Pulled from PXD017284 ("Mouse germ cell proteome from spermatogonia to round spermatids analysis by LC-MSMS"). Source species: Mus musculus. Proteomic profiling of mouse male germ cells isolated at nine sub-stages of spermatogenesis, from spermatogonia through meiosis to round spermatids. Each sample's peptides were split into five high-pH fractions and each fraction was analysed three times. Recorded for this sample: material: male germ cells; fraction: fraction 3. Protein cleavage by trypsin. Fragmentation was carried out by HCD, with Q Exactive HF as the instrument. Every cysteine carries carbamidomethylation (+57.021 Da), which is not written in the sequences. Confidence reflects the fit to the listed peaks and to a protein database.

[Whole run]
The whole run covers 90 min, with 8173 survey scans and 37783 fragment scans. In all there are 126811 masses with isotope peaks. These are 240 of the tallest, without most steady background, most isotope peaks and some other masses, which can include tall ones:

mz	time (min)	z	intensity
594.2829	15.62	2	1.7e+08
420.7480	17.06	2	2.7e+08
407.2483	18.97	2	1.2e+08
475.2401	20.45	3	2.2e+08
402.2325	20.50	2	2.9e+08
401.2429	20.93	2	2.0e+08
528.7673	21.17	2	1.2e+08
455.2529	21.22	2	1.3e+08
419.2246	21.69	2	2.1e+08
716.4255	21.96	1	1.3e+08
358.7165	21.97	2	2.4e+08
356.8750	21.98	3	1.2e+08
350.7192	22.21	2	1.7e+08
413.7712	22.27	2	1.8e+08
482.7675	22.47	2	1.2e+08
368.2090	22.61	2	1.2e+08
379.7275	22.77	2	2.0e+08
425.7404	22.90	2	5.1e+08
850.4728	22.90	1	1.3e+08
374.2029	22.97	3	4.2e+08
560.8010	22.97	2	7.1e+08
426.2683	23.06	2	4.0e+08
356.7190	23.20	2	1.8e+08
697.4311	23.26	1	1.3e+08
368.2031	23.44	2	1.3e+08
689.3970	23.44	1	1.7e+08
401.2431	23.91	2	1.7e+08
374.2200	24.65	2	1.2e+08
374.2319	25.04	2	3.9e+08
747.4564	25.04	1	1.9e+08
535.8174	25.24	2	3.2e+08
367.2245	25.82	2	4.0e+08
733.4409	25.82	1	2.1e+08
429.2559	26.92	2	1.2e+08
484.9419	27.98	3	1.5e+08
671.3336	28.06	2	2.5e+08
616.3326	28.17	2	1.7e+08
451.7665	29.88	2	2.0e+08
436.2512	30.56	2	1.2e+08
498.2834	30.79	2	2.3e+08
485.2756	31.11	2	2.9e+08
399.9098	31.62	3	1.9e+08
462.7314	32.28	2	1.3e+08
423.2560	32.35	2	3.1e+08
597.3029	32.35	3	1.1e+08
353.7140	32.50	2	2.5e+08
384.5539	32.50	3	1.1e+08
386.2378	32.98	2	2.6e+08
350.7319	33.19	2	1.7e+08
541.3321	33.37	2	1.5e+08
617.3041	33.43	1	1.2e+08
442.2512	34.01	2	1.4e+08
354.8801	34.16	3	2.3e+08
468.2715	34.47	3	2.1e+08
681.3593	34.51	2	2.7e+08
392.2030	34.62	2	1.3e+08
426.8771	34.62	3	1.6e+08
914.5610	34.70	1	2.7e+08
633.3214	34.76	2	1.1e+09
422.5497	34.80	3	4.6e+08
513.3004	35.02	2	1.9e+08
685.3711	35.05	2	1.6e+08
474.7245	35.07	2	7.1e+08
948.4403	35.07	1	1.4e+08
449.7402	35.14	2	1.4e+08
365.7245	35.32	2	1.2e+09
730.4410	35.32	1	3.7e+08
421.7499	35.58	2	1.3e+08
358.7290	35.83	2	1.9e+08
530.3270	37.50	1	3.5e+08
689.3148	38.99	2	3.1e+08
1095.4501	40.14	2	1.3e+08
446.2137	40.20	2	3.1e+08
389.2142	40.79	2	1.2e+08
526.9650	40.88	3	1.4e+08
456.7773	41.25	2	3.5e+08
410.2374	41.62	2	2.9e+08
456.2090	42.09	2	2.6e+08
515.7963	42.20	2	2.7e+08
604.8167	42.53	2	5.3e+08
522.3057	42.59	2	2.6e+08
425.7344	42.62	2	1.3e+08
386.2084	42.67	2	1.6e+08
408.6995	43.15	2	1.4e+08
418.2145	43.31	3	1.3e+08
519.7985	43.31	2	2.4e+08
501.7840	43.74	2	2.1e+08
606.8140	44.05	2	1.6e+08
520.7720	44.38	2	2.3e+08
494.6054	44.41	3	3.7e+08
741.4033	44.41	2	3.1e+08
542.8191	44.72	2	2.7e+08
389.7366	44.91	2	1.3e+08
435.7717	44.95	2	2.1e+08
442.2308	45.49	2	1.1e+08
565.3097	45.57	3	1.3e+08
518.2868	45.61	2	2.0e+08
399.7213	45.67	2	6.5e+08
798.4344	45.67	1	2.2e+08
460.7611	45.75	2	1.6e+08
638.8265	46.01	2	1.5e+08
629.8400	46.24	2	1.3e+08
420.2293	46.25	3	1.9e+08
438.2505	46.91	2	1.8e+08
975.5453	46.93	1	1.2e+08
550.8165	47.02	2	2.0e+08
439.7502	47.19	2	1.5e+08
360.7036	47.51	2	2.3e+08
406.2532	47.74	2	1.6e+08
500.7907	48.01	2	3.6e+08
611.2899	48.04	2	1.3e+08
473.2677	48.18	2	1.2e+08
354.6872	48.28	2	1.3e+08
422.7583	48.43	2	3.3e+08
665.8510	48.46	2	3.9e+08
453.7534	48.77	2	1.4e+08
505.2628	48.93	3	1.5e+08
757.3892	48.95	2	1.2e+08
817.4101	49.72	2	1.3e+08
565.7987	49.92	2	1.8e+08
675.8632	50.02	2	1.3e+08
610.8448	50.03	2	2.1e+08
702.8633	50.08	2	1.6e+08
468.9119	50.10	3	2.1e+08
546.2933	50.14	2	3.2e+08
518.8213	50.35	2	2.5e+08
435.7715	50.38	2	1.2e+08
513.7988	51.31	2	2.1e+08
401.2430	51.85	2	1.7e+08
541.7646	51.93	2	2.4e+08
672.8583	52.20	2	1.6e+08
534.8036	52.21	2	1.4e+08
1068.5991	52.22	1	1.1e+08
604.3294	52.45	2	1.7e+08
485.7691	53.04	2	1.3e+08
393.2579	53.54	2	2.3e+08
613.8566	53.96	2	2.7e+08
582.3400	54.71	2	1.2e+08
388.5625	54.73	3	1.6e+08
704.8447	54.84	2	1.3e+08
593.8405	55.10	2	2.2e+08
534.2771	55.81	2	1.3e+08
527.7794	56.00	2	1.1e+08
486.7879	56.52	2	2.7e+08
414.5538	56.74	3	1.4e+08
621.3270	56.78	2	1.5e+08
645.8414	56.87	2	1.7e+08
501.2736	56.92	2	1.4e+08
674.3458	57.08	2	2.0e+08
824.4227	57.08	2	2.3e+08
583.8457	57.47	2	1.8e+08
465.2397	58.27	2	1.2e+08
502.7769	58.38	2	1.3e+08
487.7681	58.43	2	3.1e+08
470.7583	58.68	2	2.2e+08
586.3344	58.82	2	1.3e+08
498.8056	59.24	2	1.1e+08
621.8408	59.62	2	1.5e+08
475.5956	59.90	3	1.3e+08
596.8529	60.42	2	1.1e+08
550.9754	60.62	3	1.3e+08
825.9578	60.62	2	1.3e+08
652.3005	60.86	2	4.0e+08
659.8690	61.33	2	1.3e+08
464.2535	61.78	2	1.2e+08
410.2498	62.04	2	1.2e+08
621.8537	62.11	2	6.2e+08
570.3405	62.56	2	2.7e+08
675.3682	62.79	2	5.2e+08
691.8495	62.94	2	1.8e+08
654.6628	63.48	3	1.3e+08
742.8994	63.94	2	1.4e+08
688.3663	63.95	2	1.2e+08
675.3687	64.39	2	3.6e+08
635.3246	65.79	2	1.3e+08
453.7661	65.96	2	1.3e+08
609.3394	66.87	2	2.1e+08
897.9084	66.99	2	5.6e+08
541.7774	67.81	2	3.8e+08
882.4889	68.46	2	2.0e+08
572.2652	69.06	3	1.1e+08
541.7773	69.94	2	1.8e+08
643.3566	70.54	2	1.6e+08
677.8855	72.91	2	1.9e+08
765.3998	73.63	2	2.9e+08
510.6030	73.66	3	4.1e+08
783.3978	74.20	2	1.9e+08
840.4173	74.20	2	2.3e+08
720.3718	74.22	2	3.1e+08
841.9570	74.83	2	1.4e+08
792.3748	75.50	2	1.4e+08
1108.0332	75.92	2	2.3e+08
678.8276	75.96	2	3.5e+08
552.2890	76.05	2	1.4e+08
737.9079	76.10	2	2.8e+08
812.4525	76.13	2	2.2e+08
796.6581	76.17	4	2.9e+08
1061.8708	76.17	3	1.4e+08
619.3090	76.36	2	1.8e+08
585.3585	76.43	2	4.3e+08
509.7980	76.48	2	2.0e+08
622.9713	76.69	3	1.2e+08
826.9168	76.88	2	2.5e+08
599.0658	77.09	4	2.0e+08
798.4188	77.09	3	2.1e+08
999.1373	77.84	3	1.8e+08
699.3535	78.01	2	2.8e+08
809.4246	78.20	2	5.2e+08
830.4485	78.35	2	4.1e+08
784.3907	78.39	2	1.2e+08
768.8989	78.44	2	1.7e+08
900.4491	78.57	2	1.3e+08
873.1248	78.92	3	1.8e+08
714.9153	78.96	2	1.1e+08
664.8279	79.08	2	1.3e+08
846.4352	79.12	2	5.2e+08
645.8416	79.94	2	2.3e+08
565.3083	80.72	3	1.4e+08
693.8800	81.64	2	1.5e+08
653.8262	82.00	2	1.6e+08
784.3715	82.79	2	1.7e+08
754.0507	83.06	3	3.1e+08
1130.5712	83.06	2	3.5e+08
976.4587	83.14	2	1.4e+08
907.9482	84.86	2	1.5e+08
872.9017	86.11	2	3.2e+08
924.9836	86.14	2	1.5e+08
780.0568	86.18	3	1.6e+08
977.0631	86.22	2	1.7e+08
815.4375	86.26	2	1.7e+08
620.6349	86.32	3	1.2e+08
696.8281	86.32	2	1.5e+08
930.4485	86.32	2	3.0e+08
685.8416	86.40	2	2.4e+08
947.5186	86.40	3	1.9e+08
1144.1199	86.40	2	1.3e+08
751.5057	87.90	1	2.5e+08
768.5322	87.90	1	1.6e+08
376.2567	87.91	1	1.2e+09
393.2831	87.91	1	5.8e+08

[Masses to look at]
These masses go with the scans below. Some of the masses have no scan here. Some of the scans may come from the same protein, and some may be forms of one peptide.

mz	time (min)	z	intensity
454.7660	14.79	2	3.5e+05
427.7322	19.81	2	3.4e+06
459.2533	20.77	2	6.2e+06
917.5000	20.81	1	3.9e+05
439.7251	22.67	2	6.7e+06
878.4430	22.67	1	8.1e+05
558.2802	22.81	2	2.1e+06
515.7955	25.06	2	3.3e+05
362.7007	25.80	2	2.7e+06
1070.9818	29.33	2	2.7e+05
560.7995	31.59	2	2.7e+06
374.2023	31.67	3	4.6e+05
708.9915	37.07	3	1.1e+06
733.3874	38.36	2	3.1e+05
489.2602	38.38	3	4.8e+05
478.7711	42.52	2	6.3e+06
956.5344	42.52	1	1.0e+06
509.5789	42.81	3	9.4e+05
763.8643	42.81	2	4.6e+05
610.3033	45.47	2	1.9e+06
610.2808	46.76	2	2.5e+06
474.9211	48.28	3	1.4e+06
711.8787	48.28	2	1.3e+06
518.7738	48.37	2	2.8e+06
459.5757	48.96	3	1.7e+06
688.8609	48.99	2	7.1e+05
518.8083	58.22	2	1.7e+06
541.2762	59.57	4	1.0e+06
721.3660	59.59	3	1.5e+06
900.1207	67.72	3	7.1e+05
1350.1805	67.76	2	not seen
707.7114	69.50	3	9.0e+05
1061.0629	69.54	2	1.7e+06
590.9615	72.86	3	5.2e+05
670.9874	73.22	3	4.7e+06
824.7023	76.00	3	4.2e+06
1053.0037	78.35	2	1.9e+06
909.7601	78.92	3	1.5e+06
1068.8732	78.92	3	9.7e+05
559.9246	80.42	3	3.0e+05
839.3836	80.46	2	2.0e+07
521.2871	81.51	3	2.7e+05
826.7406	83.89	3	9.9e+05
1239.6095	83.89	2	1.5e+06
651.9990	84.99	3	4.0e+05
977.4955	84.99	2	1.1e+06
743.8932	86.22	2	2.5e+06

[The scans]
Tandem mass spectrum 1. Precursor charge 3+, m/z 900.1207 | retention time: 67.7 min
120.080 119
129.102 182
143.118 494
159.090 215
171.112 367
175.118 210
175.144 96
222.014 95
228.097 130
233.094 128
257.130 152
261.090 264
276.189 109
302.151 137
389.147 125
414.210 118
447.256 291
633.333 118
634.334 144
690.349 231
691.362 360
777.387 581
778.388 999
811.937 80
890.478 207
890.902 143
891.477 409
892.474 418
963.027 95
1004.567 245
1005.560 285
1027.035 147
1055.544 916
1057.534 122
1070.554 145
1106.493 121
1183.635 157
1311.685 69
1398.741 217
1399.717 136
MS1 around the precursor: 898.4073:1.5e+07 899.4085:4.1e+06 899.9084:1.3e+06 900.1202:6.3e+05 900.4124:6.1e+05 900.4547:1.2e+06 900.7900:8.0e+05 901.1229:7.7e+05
Peptide: AVMEQSGAWVQLSQKPEGINLQER
Match confidence: 90%
Interpreted peaks: {"143.12": "a2", "159.09": "Imm-W", "171.11": "b2", "175.12": "y1", "302.15": "b3", "389.15": "internal-MEQ", "414.21": "y3-H2O", "691.36": "y12-NH3^2", "1027.04": "y18^2", "1055.54": "y9", "1070.55": "y19^2", "1183.64": "y10", "1311.69": "y11", "1398.74": "y12"}

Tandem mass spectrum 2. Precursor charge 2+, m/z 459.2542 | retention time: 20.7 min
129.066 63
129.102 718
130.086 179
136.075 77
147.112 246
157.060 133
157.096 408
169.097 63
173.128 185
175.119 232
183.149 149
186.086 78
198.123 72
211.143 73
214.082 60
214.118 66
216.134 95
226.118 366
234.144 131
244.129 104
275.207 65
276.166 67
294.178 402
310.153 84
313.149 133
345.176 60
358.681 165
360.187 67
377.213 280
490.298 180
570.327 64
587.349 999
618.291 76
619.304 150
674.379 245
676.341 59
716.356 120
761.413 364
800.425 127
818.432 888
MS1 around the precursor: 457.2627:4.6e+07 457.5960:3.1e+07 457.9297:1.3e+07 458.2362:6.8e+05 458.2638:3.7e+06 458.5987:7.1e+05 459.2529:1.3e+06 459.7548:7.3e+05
Peptide: VGSSPITTR
Match confidence: 99%
Interpreted peaks: {"129.10": "a2", "157.10": "b2", "175.12": "y1", "183.15": "internal-PI-CO", "211.14": "internal-PI", "216.13": "a3", "226.12": "b3-H2O", "244.13": "b3", "276.17": "y2", "294.18": "y5^2", "313.15": "b4-H2O", "360.19": "y3-NH3", "377.21": "y3", "490.30": "y4", "570.33": "y5-NH3", "587.35": "y5", "674.38": "y6", "761.41": "y7", "800.43": "y8-H2O", "818.43": "y8"}

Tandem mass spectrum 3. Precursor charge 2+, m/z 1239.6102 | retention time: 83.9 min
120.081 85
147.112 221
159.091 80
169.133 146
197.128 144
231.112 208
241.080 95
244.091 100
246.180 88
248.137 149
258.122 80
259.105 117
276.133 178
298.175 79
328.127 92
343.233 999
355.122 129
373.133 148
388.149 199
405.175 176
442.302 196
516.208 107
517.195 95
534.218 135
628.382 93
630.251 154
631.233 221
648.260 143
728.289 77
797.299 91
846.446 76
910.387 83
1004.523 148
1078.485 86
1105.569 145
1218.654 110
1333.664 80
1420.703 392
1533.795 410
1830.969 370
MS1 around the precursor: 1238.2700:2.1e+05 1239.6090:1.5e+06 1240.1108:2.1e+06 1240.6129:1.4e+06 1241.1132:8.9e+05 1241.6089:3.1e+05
Peptide: QFEENPSIISDLTGTSMWVPVK
Match confidence: 99%
Interpreted peaks: {"120.08": "Imm-F", "147.11": "y1", "159.09": "Imm-W", "169.13": "internal-VP-CO", "197.13": "internal-VP", "244.09": "internal-EN", "246.18": "y2", "248.14": "a2", "258.12": "b2-H2O", "259.11": "b2-NH3", "276.13": "b2", "298.18": "internal-PSI", "343.23": "y3", "355.12": "internal-EEN-H2O", "373.13": "internal-EEN", "388.15": "b3-NH3", "405.18": "b3", "442.30": "y4", "516.21": "b4-H2O", "517.20": "b4-NH3", "534.22": "b4", "628.38": "y5", "630.25": "b5-H2O", "631.23": "b5-NH3", "648.26": "b5", "728.29": "b6-NH3", "846.45": "y7", "1004.52": "y9", "1105.57": "y10", "1218.65": "y11", "1333.66": "y12", "1420.70": "y13", "1533.80": "y14", "1830.97": "y17"}

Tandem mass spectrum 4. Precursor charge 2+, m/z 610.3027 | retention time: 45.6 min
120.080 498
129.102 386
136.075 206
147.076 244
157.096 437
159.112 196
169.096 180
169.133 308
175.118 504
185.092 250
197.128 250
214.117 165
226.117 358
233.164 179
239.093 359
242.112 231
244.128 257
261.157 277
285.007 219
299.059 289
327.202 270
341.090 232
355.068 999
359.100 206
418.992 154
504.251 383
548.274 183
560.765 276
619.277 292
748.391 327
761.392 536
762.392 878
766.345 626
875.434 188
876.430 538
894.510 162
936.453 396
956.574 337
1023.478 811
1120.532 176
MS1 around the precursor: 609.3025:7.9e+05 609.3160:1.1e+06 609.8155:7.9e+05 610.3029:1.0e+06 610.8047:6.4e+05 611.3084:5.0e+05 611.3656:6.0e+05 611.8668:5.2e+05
Peptide: VPSGLFDTNNR
Match confidence: 99%
Interpreted peaks: {"120.08": "Imm-F", "169.13": "a2", "175.12": "y1", "197.13": "b2", "242.11": "internal-PSG", "504.25": "y4", "560.77": "y10^2", "619.28": "y5", "766.35": "y6", "936.45": "y8", "1023.48": "y9", "1120.53": "y10"}

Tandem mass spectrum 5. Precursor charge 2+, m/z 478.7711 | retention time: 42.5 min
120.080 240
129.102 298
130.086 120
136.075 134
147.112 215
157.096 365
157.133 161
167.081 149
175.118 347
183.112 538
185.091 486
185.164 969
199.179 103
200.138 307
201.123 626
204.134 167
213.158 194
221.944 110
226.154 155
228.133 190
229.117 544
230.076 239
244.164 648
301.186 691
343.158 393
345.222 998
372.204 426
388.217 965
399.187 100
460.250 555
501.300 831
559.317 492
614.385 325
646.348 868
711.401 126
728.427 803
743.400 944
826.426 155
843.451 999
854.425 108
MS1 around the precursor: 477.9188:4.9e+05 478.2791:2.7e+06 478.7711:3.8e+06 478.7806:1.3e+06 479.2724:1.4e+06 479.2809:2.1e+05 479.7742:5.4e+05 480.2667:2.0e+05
Peptide: LDNILSGPK
Match confidence: 99%
Interpreted peaks: {"129.10": "y1-H2O", "130.09": "y1-NH3", "147.11": "y1", "200.14": "internal-NI-CO", "201.12": "a2", "226.15": "y2-H2O", "228.13": "internal-NI", "229.12": "b2", "230.08": "internal-DN", "244.16": "y2", "301.19": "y3", "343.16": "b3", "388.22": "y4", "501.30": "y5", "614.39": "y6", "711.40": "y7-NH3", "728.43": "y7", "826.43": "y8-NH3", "843.45": "y8"}

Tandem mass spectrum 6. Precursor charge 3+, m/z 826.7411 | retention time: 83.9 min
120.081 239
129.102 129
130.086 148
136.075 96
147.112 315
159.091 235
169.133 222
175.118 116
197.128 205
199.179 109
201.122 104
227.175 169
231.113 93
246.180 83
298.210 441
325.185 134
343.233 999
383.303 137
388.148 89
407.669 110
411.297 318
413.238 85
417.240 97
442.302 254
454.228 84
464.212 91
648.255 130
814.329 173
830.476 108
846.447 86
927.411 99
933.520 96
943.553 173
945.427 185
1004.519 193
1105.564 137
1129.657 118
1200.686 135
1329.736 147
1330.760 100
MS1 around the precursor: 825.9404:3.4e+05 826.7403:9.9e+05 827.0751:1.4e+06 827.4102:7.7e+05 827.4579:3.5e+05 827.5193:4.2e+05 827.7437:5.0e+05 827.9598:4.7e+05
The same neutral mass as scan 3, in a different charge state and at about the same time. The peaks in common include that scan's b5, y1, y2, y3, y4, y7, y9 and y10.
Peptide: QFEENPSIISDLTGTSMWVPVK
Match confidence: 90%
Interpreted peaks: {"120.08": "Imm-F", "129.10": "y1-H2O", "130.09": "y1-NH3", "147.11": "y1", "159.09": "Imm-W", "169.13": "internal-VP-CO", "197.13": "internal-VP", "199.18": "internal-II-CO", "201.12": "internal-SI", "227.18": "internal-II", "246.18": "y2", "343.23": "y3", "388.15": "b3-NH3", "442.30": "y4", "648.26": "b5", "814.33": "b7-H2O", "846.45": "y7", "927.41": "b8-H2O", "945.43": "b8", "1004.52": "y9", "1105.56": "y10"}

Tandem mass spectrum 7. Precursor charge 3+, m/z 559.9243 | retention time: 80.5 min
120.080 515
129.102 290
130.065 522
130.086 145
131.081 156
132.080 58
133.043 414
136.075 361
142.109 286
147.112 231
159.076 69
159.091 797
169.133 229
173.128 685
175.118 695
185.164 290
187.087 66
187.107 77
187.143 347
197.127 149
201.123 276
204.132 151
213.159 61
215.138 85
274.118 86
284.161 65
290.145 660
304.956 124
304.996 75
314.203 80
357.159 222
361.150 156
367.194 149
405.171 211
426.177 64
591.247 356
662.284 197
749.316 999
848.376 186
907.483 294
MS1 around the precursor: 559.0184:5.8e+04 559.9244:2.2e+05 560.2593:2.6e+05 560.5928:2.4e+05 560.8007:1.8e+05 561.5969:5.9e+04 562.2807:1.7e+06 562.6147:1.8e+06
Peptide: SLCPVSWVSAWDDR
Match confidence: 99%
Interpreted peaks: {"131.08": "internal-SA-CO", "133.04": "Imm-C(cam)", "159.08": "internal-SA", "159.09": "Imm-W", "169.13": "internal-PV-CO", "173.13": "a2", "175.12": "y1", "187.11": "internal-VS", "197.13": "internal-PV", "201.12": "b2", "274.12": "internal-LC", "290.15": "y2", "357.16": "internal-CPV", "361.15": "b3", "405.17": "y3", "591.25": "y4", "662.28": "y5", "749.32": "y6", "848.38": "y7"}

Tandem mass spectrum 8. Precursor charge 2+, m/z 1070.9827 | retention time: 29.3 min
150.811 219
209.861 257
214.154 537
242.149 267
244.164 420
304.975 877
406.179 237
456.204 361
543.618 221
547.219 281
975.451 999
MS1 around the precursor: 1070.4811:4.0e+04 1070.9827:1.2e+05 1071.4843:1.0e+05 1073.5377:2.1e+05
Peptide: QISGSSTGCLSSPNASM[Oxidation]QSPK via the M+1 peak
Match confidence: 60%
Interpreted peaks: {"214.15": "a2", "242.15": "b2", "244.16": "y2", "456.20": "b5-NH3", "975.45": "y9"}

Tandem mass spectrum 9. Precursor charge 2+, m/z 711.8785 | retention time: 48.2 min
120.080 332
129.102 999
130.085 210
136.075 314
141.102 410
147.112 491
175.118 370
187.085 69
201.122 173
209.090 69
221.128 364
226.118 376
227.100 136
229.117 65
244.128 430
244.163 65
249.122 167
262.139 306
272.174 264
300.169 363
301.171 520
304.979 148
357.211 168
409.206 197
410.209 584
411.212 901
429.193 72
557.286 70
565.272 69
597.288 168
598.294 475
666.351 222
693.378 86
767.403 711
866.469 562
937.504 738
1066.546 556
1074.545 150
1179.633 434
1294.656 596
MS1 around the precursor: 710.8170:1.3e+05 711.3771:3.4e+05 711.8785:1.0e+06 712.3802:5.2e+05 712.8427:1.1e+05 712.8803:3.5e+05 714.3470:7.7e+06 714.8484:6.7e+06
Peptide: KDLEAVTSQLYR
Match confidence: 99%
Interpreted peaks: {"136.08": "Imm-Y", "175.12": "y1", "201.12": "internal-VT", "226.12": "b2-H2O", "227.10": "b2-NH3", "229.12": "internal-DL", "244.13": "b2", "357.21": "b3", "429.19": "internal-DLEA", "557.29": "b5", "666.35": "y5", "767.40": "y6", "866.47": "y7", "937.50": "y8", "1066.55": "y9", "1179.63": "y10", "1294.66": "y11"}

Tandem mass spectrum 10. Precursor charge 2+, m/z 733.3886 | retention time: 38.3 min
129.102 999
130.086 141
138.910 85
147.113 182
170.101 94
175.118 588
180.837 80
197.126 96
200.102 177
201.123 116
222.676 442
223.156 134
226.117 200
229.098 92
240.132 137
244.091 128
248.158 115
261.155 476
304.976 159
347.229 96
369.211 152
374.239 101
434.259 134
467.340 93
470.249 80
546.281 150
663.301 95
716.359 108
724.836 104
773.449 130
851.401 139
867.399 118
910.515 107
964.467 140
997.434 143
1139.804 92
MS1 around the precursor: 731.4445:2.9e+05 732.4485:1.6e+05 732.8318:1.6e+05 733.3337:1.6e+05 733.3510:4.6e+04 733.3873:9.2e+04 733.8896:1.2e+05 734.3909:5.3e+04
Peptide: AQDQLHSALQLNK
Match confidence: 99%
Interpreted peaks: {"129.10": "y1-H2O", "130.09": "y1-NH3", "147.11": "y1", "200.10": "b2", "261.16": "y2", "374.24": "y3", "773.45": "y7", "851.40": "b8", "910.52": "y8"}

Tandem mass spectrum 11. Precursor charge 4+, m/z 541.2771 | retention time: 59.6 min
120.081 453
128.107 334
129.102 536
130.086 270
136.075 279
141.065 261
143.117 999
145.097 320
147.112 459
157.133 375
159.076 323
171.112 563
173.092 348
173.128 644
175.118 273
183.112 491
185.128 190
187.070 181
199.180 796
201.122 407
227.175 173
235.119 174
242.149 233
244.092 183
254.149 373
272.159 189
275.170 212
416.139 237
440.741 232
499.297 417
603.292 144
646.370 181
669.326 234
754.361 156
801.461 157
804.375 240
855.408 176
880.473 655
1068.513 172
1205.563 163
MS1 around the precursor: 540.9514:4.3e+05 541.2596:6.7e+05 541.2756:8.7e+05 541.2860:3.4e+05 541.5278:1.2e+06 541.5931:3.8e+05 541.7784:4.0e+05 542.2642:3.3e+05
Peptide: VTAVALTDSVHNVWHQEAGK
Match confidence: 90%
Interpreted peaks: {"129.10": "y1-H2O", "130.09": "y1-NH3", "147.11": "y1", "173.13": "a2", "183.11": "b2-H2O", "201.12": "b2", "242.15": "internal-AVA", "254.15": "b3-H2O", "272.16": "b3", "275.17": "y3", "603.29": "y10^2", "669.33": "y6", "804.38": "y14^2", "855.41": "y7", "1068.51": "y9", "1205.56": "y10"}

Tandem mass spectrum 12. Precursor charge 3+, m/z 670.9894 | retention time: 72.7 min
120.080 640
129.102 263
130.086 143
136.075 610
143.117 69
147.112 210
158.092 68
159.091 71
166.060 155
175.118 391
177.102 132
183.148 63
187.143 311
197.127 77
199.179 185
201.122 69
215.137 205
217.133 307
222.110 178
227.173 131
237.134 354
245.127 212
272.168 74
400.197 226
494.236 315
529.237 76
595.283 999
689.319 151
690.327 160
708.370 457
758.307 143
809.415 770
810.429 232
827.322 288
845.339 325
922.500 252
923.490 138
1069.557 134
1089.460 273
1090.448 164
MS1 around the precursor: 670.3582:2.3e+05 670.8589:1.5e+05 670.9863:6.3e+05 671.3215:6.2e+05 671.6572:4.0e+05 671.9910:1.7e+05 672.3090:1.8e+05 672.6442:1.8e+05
Peptide: VHYENN[Deamidated]SPFLTITSMTR
Match confidence: 60%
Other possibilities: VHYEN[Deamidated]NSPFLTITSMTR (35%)
The fragments leave the site open.
Interpreted peaks, assuming the first: {"120.08": "Imm-F", "136.08": "Imm-Y", "158.09": "y1-NH3", "175.12": "y1", "187.14": "internal-LT-CO", "197.13": "internal-LT-H2O", "215.14": "internal-LT", "217.13": "internal-PF-CO", "237.13": "b2", "245.13": "internal-PF", "400.20": "b3", "494.24": "y4", "529.24": "b4", "595.28": "y5", "708.37": "y6", "758.31": "b6", "809.42": "y7", "827.32": "b7-H2O", "845.34": "b7", "922.50": "y8", "1069.56": "y9", "1089.46": "b9"}

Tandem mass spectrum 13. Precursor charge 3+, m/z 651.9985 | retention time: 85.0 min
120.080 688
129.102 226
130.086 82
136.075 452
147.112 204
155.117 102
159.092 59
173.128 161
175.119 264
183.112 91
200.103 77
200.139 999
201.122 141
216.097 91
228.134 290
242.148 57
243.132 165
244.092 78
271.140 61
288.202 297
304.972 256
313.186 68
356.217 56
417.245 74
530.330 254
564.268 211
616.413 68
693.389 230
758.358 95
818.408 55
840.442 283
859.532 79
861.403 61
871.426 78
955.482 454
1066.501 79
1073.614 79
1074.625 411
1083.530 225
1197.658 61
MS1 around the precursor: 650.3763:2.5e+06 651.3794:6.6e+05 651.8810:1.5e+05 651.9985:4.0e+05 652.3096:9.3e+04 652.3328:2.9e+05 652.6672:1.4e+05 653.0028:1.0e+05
Peptide: LSTDAAQALQDFYLELR
Match confidence: 99%
Interpreted peaks: {"120.08": "Imm-F", "136.08": "Imm-Y", "173.13": "a2", "175.12": "y1", "183.11": "b2-H2O", "200.10": "internal-AQ", "201.12": "b2", "216.10": "internal-QD-CO", "242.15": "internal-LQ", "243.13": "internal-LE", "244.09": "internal-QD", "271.14": "internal-AAQ", "288.20": "y2", "313.19": "internal-QAL", "356.22": "internal-LEL", "417.25": "y3", "530.33": "y4", "693.39": "y5", "758.36": "b8", "818.41": "y14-NH3^2", "840.44": "y6", "955.48": "y7", "1066.50": "y8-NH3", "1083.53": "y8"}

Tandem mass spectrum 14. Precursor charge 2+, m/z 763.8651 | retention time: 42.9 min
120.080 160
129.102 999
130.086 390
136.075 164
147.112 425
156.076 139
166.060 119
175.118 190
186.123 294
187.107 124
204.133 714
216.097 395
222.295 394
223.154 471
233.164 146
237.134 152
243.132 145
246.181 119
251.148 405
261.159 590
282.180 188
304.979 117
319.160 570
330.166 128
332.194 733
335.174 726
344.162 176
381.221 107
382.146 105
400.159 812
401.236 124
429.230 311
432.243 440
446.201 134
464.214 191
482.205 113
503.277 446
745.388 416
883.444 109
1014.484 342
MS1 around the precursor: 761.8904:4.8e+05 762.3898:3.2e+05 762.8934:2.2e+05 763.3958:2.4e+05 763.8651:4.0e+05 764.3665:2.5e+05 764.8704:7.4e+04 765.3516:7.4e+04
Peptide: FDHIMYTGSTAVGK
Match confidence: 90%
Interpreted peaks: {"120.08": "Imm-F", "129.10": "y1-H2O", "130.09": "y1-NH3", "136.08": "Imm-Y", "147.11": "y1", "186.12": "y2-H2O", "187.11": "y2-NH3", "204.13": "y2", "382.15": "b3-H2O", "400.16": "b3", "883.44": "y9", "1014.48": "y10"}

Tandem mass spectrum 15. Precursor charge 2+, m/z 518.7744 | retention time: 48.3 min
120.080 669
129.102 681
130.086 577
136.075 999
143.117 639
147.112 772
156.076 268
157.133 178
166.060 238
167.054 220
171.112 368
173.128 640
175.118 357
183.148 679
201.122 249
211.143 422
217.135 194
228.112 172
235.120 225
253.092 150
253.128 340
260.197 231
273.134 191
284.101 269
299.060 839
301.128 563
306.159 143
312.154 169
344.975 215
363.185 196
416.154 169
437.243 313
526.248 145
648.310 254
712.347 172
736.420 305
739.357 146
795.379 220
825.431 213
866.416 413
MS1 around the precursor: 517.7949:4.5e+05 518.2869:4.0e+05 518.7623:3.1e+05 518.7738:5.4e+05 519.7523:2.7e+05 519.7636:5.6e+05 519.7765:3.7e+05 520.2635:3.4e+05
Peptide: YHDLTFLK
Match confidence: 99%
Interpreted peaks: {"120.08": "Imm-F", "129.10": "y1-H2O", "130.09": "y1-NH3", "136.08": "Imm-Y", "147.11": "y1", "260.20": "y2", "273.13": "a2", "301.13": "b2", "416.15": "b3", "437.24": "y7^2", "736.42": "y6"}

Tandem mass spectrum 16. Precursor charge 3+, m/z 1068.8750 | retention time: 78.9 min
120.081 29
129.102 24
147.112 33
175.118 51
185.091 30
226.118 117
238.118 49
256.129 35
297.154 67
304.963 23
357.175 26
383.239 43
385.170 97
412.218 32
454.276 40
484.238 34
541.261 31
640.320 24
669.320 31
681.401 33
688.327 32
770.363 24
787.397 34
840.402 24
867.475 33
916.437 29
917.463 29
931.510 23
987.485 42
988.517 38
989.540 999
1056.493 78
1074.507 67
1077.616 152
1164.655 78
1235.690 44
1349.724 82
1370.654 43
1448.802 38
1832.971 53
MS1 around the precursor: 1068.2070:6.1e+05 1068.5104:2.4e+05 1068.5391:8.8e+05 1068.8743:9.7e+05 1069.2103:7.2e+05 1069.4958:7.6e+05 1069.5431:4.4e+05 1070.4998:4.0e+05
Peptide: FPSNLEVEASPQAPSAEVNASPLWNLAHVK via the M+2 peak
Match confidence: 99%
Interpreted peaks: {"120.08": "Imm-F", "129.10": "y1-H2O", "147.11": "y1", "238.12": "internal-ASP-H2O", "256.13": "internal-ASP", "297.15": "internal-PQA", "357.18": "internal-NLE", "383.24": "y3", "385.17": "internal-EASP", "412.22": "internal-PSNL", "454.28": "y4", "484.24": "internal-PSAEV", "541.26": "internal-PSNLE", "681.40": "y6", "688.33": "b6", "770.36": "b7-NH3", "787.40": "b7", "867.48": "y7", "916.44": "b8", "1056.49": "b10-H2O", "1074.51": "b10", "1077.62": "y9", "1164.66": "y10", "1235.69": "y11", "1349.72": "y12", "1370.65": "b13", "1448.80": "y13", "1832.97": "y17"}

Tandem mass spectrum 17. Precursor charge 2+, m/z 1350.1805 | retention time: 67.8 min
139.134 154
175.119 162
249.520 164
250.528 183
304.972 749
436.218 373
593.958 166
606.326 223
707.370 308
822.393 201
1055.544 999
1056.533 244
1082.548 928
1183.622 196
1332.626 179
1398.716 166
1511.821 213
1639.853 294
Peptide: AVMEQSGAWVQLSQKPEGINLQER via the M+1 peak
Match confidence: 90%
Interpreted peaks: {"175.12": "y1", "822.39": "b15^2", "1055.54": "y9", "1183.62": "y10", "1398.72": "y12", "1511.82": "y13", "1639.85": "y14"}

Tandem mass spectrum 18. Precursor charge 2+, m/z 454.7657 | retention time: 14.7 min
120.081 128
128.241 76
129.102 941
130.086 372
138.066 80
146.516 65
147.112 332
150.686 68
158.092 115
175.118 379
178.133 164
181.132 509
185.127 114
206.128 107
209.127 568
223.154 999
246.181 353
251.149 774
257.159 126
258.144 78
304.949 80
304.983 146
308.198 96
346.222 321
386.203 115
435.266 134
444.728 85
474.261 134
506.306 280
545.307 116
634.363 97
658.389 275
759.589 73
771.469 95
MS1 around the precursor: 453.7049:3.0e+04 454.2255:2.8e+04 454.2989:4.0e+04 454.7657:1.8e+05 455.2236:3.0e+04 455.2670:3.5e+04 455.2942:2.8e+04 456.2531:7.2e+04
Peptide: HLLAAQQK
Match confidence: 99%
Interpreted peaks: {"129.10": "y1-H2O", "130.09": "y1-NH3", "147.11": "y1", "185.13": "internal-LA", "223.15": "a2", "251.15": "b2", "257.16": "y2-H2O", "258.14": "y2-NH3", "346.22": "b3-H2O", "386.20": "y3-NH3", "435.27": "b4", "474.26": "y4", "506.31": "b5", "545.31": "y5", "634.36": "b6", "658.39": "y6", "771.47": "y7"}

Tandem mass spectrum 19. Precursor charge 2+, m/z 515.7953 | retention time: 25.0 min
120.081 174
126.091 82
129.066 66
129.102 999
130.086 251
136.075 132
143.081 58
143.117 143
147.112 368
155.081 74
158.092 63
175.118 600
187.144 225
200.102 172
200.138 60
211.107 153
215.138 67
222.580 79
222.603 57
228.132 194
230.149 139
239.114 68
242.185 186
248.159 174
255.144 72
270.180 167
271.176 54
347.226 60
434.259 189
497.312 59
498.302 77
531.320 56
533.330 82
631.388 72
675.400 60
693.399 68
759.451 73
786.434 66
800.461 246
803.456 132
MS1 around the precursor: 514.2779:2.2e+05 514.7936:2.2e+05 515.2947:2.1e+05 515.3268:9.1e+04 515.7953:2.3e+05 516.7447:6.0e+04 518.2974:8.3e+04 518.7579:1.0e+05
Peptide: VQQLQSSIK
Match confidence: 99%
Interpreted peaks: {"129.10": "y1-H2O", "130.09": "y1-NH3", "147.11": "y1", "200.14": "a2", "211.11": "b2-NH3", "228.13": "b2", "242.19": "y2-H2O", "347.23": "y3", "434.26": "y4", "675.40": "y6", "786.43": "y7-NH3", "803.46": "y7"}

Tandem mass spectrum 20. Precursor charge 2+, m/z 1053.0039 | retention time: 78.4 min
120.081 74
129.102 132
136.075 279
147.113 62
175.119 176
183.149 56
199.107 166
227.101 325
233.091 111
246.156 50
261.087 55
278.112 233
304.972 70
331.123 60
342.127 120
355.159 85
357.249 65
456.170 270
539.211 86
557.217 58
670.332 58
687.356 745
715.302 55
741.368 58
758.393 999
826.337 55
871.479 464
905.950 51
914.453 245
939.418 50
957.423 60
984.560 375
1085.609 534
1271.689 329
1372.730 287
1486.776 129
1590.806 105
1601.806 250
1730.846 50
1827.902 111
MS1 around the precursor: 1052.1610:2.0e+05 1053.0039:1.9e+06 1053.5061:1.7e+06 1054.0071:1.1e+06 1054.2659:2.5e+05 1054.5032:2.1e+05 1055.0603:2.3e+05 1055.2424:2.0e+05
Peptide: YNPEN[Deamidated]NTWTLIAPMNVAR
Match confidence: 95%
Interpreted peaks: {"136.08": "Imm-Y", "175.12": "y1", "199.11": "internal-PE-CO", "227.10": "internal-PE", "246.16": "y2", "261.09": "b2-NH3", "278.11": "b2", "331.12": "internal-N[Deamidated]NT", "342.13": "internal-PEN[Deamidated]", "456.17": "internal-NPEN[Deamidated]", "557.22": "internal-PEN[Deamidated]NT", "670.33": "y6-NH3", "687.36": "y6", "741.37": "y7-NH3", "758.39": "y7", "871.48": "y8", "914.45": "y16^2", "984.56": "y9", "1085.61": "y10", "1271.69": "y11", "1372.73": "y12", "1486.78": "y13", "1601.81": "y14", "1730.85": "y15", "1827.90": "y16"}

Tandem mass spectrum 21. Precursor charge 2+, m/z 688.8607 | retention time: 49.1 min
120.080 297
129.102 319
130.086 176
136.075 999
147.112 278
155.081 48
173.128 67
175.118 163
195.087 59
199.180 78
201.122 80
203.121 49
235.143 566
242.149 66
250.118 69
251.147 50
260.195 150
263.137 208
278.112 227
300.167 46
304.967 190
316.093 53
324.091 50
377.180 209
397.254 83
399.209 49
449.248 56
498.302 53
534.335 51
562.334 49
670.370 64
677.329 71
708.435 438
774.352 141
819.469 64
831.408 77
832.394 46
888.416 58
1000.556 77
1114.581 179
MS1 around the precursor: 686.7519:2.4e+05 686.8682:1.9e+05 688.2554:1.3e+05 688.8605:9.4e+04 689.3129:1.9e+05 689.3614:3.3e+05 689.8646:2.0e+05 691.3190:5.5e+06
Peptide: VYNYEPLTHLK
Match confidence: 99%
Interpreted peaks: {"129.10": "y1-H2O", "130.09": "y1-NH3", "136.08": "Imm-Y", "147.11": "y1", "235.14": "a2", "250.12": "internal-YN-CO", "251.15": "internal-HL", "260.20": "y2", "263.14": "b2", "278.11": "internal-YN", "377.18": "b3", "397.25": "y3", "449.25": "internal-PLTH", "498.30": "y4", "562.33": "internal-PLTHL", "708.44": "y6", "819.47": "y7-H2O", "1114.58": "y9"}

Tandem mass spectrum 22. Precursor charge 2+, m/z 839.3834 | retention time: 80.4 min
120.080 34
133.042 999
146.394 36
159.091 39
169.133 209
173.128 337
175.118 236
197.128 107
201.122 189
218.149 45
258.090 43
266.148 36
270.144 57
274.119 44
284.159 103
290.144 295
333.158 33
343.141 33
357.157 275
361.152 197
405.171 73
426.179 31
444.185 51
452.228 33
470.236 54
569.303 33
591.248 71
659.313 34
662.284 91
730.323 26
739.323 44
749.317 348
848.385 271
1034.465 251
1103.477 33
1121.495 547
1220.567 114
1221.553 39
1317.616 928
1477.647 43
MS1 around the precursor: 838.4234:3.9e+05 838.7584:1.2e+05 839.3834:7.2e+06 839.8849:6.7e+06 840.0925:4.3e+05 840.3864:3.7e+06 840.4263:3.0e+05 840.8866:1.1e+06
Same neutral mass as scan 7, in a different charge state and at about the same time. Recurring here: scan 7's b3, y1, y2, y3, y4, y5, y6 and y7.
Peptide: SLCPVSWVSAWDDR
Match confidence: 99%
Interpreted peaks: {"133.04": "Imm-C(cam)", "159.09": "Imm-W", "169.13": "internal-PV-CO", "173.13": "a2", "175.12": "y1", "197.13": "internal-PV", "201.12": "b2", "258.09": "internal-CP", "266.15": "internal-PVS-H2O", "274.12": "internal-LC", "284.16": "internal-PVS", "290.14": "y2", "333.16": "a3", "343.14": "b3-H2O", "357.16": "internal-CPV", "361.15": "b3", "405.17": "y3", "470.24": "internal-PVSW", "569.30": "internal-PVSWV", "591.25": "y4", "659.31": "y11^2", "662.28": "y5", "730.32": "y12-H2O^2", "739.32": "y12^2", "749.32": "y6", "848.39": "y7", "1034.47": "y8", "1103.48": "y9-H2O", "1121.50": "y9", "1220.57": "y10", "1317.62": "y11", "1477.65": "y12"}

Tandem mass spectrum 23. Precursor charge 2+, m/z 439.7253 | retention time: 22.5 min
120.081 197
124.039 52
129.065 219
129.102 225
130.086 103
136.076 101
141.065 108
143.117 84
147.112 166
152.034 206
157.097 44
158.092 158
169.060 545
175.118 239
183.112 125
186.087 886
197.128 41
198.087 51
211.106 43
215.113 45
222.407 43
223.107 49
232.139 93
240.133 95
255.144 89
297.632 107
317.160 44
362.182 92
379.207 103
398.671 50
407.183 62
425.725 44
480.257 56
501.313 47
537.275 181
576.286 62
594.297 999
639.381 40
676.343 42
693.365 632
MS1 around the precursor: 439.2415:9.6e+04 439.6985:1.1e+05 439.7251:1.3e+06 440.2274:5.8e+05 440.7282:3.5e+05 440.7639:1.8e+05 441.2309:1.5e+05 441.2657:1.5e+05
Peptide: GQVGGTFGR
Match confidence: 99%
Interpreted peaks: {"120.08": "Imm-F", "129.10": "internal-VG-CO", "157.10": "internal-VG", "158.09": "a2", "169.06": "b2-NH3", "175.12": "y1", "186.09": "b2", "215.11": "y2-NH3", "232.14": "y2", "362.18": "y3-NH3", "379.21": "y3", "480.26": "y4", "537.28": "y5", "576.29": "y6-H2O", "594.30": "y6", "676.34": "y7-NH3", "693.37": "y7"}

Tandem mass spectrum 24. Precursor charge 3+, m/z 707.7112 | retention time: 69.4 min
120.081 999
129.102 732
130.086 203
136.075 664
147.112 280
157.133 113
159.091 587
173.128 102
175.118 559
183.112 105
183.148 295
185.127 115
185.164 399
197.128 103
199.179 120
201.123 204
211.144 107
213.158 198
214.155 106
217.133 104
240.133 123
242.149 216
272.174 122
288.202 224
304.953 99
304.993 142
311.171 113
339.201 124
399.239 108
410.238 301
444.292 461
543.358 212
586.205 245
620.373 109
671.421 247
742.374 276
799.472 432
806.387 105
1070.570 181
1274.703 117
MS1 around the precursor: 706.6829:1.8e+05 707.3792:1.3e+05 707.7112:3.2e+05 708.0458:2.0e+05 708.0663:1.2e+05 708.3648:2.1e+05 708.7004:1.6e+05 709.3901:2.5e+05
Peptide: QLSVPIPGGSN[Deamidated]GDVQQVGVIR
Match confidence: 90%
Interpreted peaks: {"175.12": "y1", "214.16": "a2", "242.15": "b2", "288.20": "y2", "311.17": "b3-H2O", "410.24": "b4-H2O", "444.29": "y4", "543.36": "y5", "620.37": "b6-H2O", "671.42": "y6", "742.37": "y15^2", "799.47": "y7"}

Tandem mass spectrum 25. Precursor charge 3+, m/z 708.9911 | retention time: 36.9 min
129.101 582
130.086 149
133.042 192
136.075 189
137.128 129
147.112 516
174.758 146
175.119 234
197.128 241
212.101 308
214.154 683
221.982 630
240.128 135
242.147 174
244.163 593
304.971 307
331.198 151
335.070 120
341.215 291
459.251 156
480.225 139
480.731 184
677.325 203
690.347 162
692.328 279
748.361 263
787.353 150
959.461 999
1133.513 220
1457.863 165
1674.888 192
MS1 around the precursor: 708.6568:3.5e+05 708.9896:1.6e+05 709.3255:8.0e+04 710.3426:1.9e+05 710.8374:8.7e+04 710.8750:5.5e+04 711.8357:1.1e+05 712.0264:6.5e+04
Peptide: QISGSSTGCLSSPNASMQSPK via the M+1 peak
Match confidence: 90%
Interpreted peaks: {"129.10": "y1-H2O", "130.09": "y1-NH3", "133.04": "Imm-C(cam)", "147.11": "y1", "212.10": "internal-PN", "214.15": "a2", "242.15": "b2", "244.16": "y2", "331.20": "y3", "459.25": "y4", "480.23": "y9^2", "480.73": "y9^2 13C", "677.33": "y6", "748.36": "y7", "959.46": "y9", "1133.51": "y11"}

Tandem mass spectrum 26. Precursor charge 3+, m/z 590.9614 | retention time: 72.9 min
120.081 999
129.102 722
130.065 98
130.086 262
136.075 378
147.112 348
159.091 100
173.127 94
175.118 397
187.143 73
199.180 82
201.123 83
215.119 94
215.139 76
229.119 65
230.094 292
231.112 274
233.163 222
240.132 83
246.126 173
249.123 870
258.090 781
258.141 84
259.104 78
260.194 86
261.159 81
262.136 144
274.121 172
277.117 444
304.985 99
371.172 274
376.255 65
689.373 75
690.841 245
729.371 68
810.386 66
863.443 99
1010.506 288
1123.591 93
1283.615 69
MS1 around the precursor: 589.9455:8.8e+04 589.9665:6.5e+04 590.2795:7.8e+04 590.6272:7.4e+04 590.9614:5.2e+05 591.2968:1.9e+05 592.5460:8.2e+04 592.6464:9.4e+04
Peptide: EFIPCIFSSGIKEDK via the M+1 peak
Match confidence: 99%
Interpreted peaks: {"120.08": "Imm-F", "129.10": "y1-H2O", "130.09": "y1-NH3", "147.11": "y1", "230.09": "internal-PC-CO", "233.16": "internal-FI-CO", "240.13": "internal-KE-H2O", "246.13": "internal-CI-CO", "249.12": "a2", "258.09": "internal-PC", "258.14": "internal-KE", "259.10": "b2-H2O", "261.16": "internal-FI", "262.14": "y2", "274.12": "internal-CI", "277.12": "b2", "371.17": "internal-IPC", "689.37": "y6", "690.84": "y12^2", "863.44": "y8", "1010.51": "y9", "1123.59": "y10", "1283.62": "y11"}

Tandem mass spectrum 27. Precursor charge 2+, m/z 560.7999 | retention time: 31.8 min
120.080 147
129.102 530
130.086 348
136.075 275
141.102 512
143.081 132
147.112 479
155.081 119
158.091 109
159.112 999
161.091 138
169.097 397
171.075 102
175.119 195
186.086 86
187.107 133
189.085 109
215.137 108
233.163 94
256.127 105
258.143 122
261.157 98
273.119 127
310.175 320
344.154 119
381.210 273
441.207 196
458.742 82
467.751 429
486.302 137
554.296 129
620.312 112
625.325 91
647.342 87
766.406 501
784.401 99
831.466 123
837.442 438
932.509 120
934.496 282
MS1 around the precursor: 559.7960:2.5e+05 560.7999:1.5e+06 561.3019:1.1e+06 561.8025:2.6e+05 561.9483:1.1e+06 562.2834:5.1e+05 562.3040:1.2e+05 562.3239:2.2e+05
Peptide: SVPASNAIAYK
Match confidence: 99%
Interpreted peaks: {"129.10": "y1-H2O", "130.09": "y1-NH3", "136.08": "Imm-Y", "147.11": "y1", "158.09": "internal-NA-CO", "159.11": "a2", "169.10": "b2-H2O", "186.09": "internal-NA", "187.11": "b2", "256.13": "internal-PAS", "273.12": "internal-ASN", "310.18": "y2", "344.15": "internal-ASNA", "381.21": "y3", "441.21": "internal-PASNA", "458.74": "y9-H2O^2", "467.75": "y9^2", "766.41": "y7", "837.44": "y8", "934.50": "y9"}

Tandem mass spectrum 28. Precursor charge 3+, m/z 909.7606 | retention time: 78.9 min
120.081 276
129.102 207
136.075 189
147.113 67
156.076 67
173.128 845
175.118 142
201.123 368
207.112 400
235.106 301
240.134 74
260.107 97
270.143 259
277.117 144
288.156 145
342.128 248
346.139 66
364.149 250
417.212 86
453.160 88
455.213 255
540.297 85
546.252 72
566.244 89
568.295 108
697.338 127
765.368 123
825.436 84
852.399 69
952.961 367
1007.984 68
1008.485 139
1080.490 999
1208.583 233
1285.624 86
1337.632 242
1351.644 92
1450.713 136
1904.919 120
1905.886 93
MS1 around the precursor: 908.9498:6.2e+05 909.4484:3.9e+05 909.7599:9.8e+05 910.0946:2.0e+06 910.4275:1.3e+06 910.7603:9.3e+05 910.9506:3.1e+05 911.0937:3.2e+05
Peptide: SLSFEMQPDELLEKPMSPMQYAR
Match confidence: 90%
Interpreted peaks: {"120.08": "Imm-F", "136.08": "Imm-Y", "173.13": "a2", "175.12": "y1", "201.12": "b2", "207.11": "internal-SF-CO", "235.11": "internal-SF", "260.11": "internal-MQ", "270.14": "b3-H2O", "277.12": "internal-FE", "288.16": "b3", "342.13": "internal-PDE", "346.14": "internal-SFE-H2O", "364.15": "internal-SFE", "417.21": "b4-H2O", "455.21": "internal-PDEL", "546.25": "b5-H2O", "568.30": "internal-PDELL", "697.34": "internal-PDELLE", "765.37": "y6", "852.40": "y7", "952.96": "y16^2", "1007.98": "y17-H2O^2", "1008.49": "y17-NH3^2", "1080.49": "y9", "1208.58": "y10", "1337.63": "y11", "1450.71": "y12", "1904.92": "y16"}

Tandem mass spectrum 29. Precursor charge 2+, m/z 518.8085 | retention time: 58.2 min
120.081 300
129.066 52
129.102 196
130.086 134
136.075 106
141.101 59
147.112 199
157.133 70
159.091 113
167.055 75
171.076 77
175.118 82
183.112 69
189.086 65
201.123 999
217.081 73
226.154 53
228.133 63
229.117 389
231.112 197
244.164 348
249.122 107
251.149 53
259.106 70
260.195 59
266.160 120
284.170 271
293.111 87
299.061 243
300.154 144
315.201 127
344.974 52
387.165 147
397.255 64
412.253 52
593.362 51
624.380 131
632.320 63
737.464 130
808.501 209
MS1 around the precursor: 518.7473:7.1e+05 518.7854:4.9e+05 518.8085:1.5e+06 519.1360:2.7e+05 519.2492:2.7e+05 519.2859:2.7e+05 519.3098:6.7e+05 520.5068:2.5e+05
Peptide: DLALNLLHK
Match confidence: 99%
Interpreted peaks: {"129.10": "y1-H2O", "130.09": "y1-NH3", "147.11": "y1", "201.12": "a2", "228.13": "internal-LN", "229.12": "b2", "251.15": "internal-LH", "266.16": "y2-H2O", "284.17": "y2", "300.15": "b3", "397.26": "y3", "412.25": "internal-LALN", "624.38": "y5", "737.46": "y6", "808.50": "y7"}

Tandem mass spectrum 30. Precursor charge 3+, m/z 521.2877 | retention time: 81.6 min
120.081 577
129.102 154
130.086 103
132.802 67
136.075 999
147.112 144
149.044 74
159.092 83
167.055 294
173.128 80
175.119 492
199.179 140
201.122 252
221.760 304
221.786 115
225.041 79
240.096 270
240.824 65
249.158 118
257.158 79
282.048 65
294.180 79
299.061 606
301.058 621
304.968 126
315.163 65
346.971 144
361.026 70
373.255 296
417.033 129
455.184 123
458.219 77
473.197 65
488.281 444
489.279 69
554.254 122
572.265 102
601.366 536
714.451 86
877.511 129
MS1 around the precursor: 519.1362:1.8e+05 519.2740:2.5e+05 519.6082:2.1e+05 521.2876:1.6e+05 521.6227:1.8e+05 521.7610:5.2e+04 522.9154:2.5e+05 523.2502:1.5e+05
Peptide: EQSQVLYLLDVVR
Match confidence: 99%
Interpreted peaks: {"136.08": "Imm-Y", "175.12": "y1", "240.10": "b2-H2O", "257.16": "y2-NH3", "315.16": "internal-SQV", "373.26": "y3", "455.18": "b4-H2O", "473.20": "b4", "488.28": "y4", "554.25": "b5-H2O", "572.27": "b5", "601.37": "y5", "714.45": "y6", "877.51": "y7"}

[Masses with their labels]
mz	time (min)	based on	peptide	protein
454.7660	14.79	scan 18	HLLAAQQK	Sclt1
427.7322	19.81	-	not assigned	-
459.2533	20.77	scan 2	VGSSPITTR	Mcm8
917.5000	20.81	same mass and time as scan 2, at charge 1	VGSSPITTR	Mcm8
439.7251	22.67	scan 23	GQVGGTFGR	Pola2
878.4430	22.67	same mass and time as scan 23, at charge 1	GQVGGTFGR	Pola2
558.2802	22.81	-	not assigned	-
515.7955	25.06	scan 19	VQQLQSSIK	Sclt1
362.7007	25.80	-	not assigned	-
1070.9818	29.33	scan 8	QISGSSTGCLSSPNASM[Oxidation]QSPK via the M+1 peak (uncertain)	Ivns1abp, if the peptide is right
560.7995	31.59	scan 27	SVPASNAIAYK	Dennd4c
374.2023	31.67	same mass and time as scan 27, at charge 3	SVPASNAIAYK	Dennd4c
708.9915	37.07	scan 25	QISGSSTGCLSSPNASMQSPK via the M+1 peak	Ivns1abp
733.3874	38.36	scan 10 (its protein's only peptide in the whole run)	AQDQLHSALQLNK	Bbs4 (rests on one peptide)
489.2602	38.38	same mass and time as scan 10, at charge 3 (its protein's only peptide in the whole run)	AQDQLHSALQLNK	Bbs4 (rests on one peptide)
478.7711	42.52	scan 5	LDNILSGPK	Dennd4c
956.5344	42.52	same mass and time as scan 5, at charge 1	LDNILSGPK	Dennd4c
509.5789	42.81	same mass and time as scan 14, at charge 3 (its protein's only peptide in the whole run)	FDHIMYTGSTAVGK	Aldh3a1 (rests on one peptide)
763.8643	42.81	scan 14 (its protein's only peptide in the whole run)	FDHIMYTGSTAVGK	Aldh3a1 (rests on one peptide)
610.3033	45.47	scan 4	VPSGLFDTNNR	Dennd4c
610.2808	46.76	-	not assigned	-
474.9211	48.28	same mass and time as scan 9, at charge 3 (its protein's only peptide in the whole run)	KDLEAVTSQLYR	Ccdc167 (rests on one peptide)
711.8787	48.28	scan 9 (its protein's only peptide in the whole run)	KDLEAVTSQLYR	Ccdc167 (rests on one peptide)
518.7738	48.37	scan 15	YHDLTFLK	Urb1
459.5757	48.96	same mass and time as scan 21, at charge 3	VYNYEPLTHLK	Mcm8
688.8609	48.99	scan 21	VYNYEPLTHLK	Mcm8
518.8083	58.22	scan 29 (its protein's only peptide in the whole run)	DLALNLLHK	Aen (rests on one peptide)
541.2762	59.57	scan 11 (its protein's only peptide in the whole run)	VTAVALTDSVHNVWHQEAGK	Arb2a (rests on one peptide)
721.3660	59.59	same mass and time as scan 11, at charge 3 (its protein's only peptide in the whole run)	VTAVALTDSVHNVWHQEAGK	Arb2a (rests on one peptide)
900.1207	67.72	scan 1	AVMEQSGAWVQLSQKPEGINLQER	Nova2
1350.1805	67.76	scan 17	AVMEQSGAWVQLSQKPEGINLQER via the M+1 peak	Nova2
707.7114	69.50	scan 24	QLSVPIPGGSN[Deamidated]GDVQQVGVIR	Trim33
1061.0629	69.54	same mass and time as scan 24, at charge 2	QLSVPIPGGSN[Deamidated]GDVQQVGVIR	Trim33
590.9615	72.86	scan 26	EFIPCIFSSGIKEDK via the M+1 peak	Urb1
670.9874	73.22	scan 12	VHYENN[Deamidated]SPFLTITSMTR (site uncertain)	Rpn1
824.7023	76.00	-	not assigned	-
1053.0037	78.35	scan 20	YNPEN[Deamidated]NTWTLIAPMNVAR	Ivns1abp
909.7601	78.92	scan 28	SLSFEMQPDELLEKPMSPMQYAR	Ivns1abp
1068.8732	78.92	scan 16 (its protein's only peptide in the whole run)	FPSNLEVEASPQAPSAEVNASPLWNLAHVK via the M+2 peak	Supt7l (rests on one peptide)
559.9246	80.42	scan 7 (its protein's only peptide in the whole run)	SLCPVSWVSAWDDR	Cox6b1 (rests on one peptide)
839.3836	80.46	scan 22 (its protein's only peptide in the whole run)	SLCPVSWVSAWDDR	Cox6b1 (rests on one peptide)
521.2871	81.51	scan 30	EQSQVLYLLDVVR	Urb1
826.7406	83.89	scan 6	QFEENPSIISDLTGTSMWVPVK	Pgap1
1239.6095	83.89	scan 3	QFEENPSIISDLTGTSMWVPVK	Pgap1
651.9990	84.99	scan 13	LSTDAAQALQDFYLELR	Mcm8
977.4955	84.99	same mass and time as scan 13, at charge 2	LSTDAAQALQDFYLELR	Mcm8
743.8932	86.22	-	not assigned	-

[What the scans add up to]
- Scans 2, 13 and 21: 3 peptides of DNA helicase MCM8 (Mcm8, Q9CWV1). These scans cover residues 191-201, 674-690 and 696-704 of its 833 residues.
- Scans 4, 5 and 27: 3 peptides of DENN domain-containing protein 4C (Dennd4c, A6H8H2). These scans cover residues 198-208, 985-995 and 1346-1354 of its 1906 residues.
- Scans 15, 26 and 30: 3 peptides of Nucleolar pre-ribosomal-associated protein 1 (Urb1, Q571H0). These scans cover residues 222-236, 1439-1446 and 1703-1715 of its 2274 residues.
- Scans 18 and 19: 2 peptides of Sodium channel and clathrin linker 1 (Sclt1, G5E861). These scans cover residues 277-285 and 579-586 of its 688 residues.
- Scans 20, 25 and 28: 3 peptides of Influenza virus NS1A-binding protein homolog (Ivns1abp, Q920Q8). These scans cover residues 266-286, 336-358 and 532-549 of its 642 residues. Scan 8 may belong here too.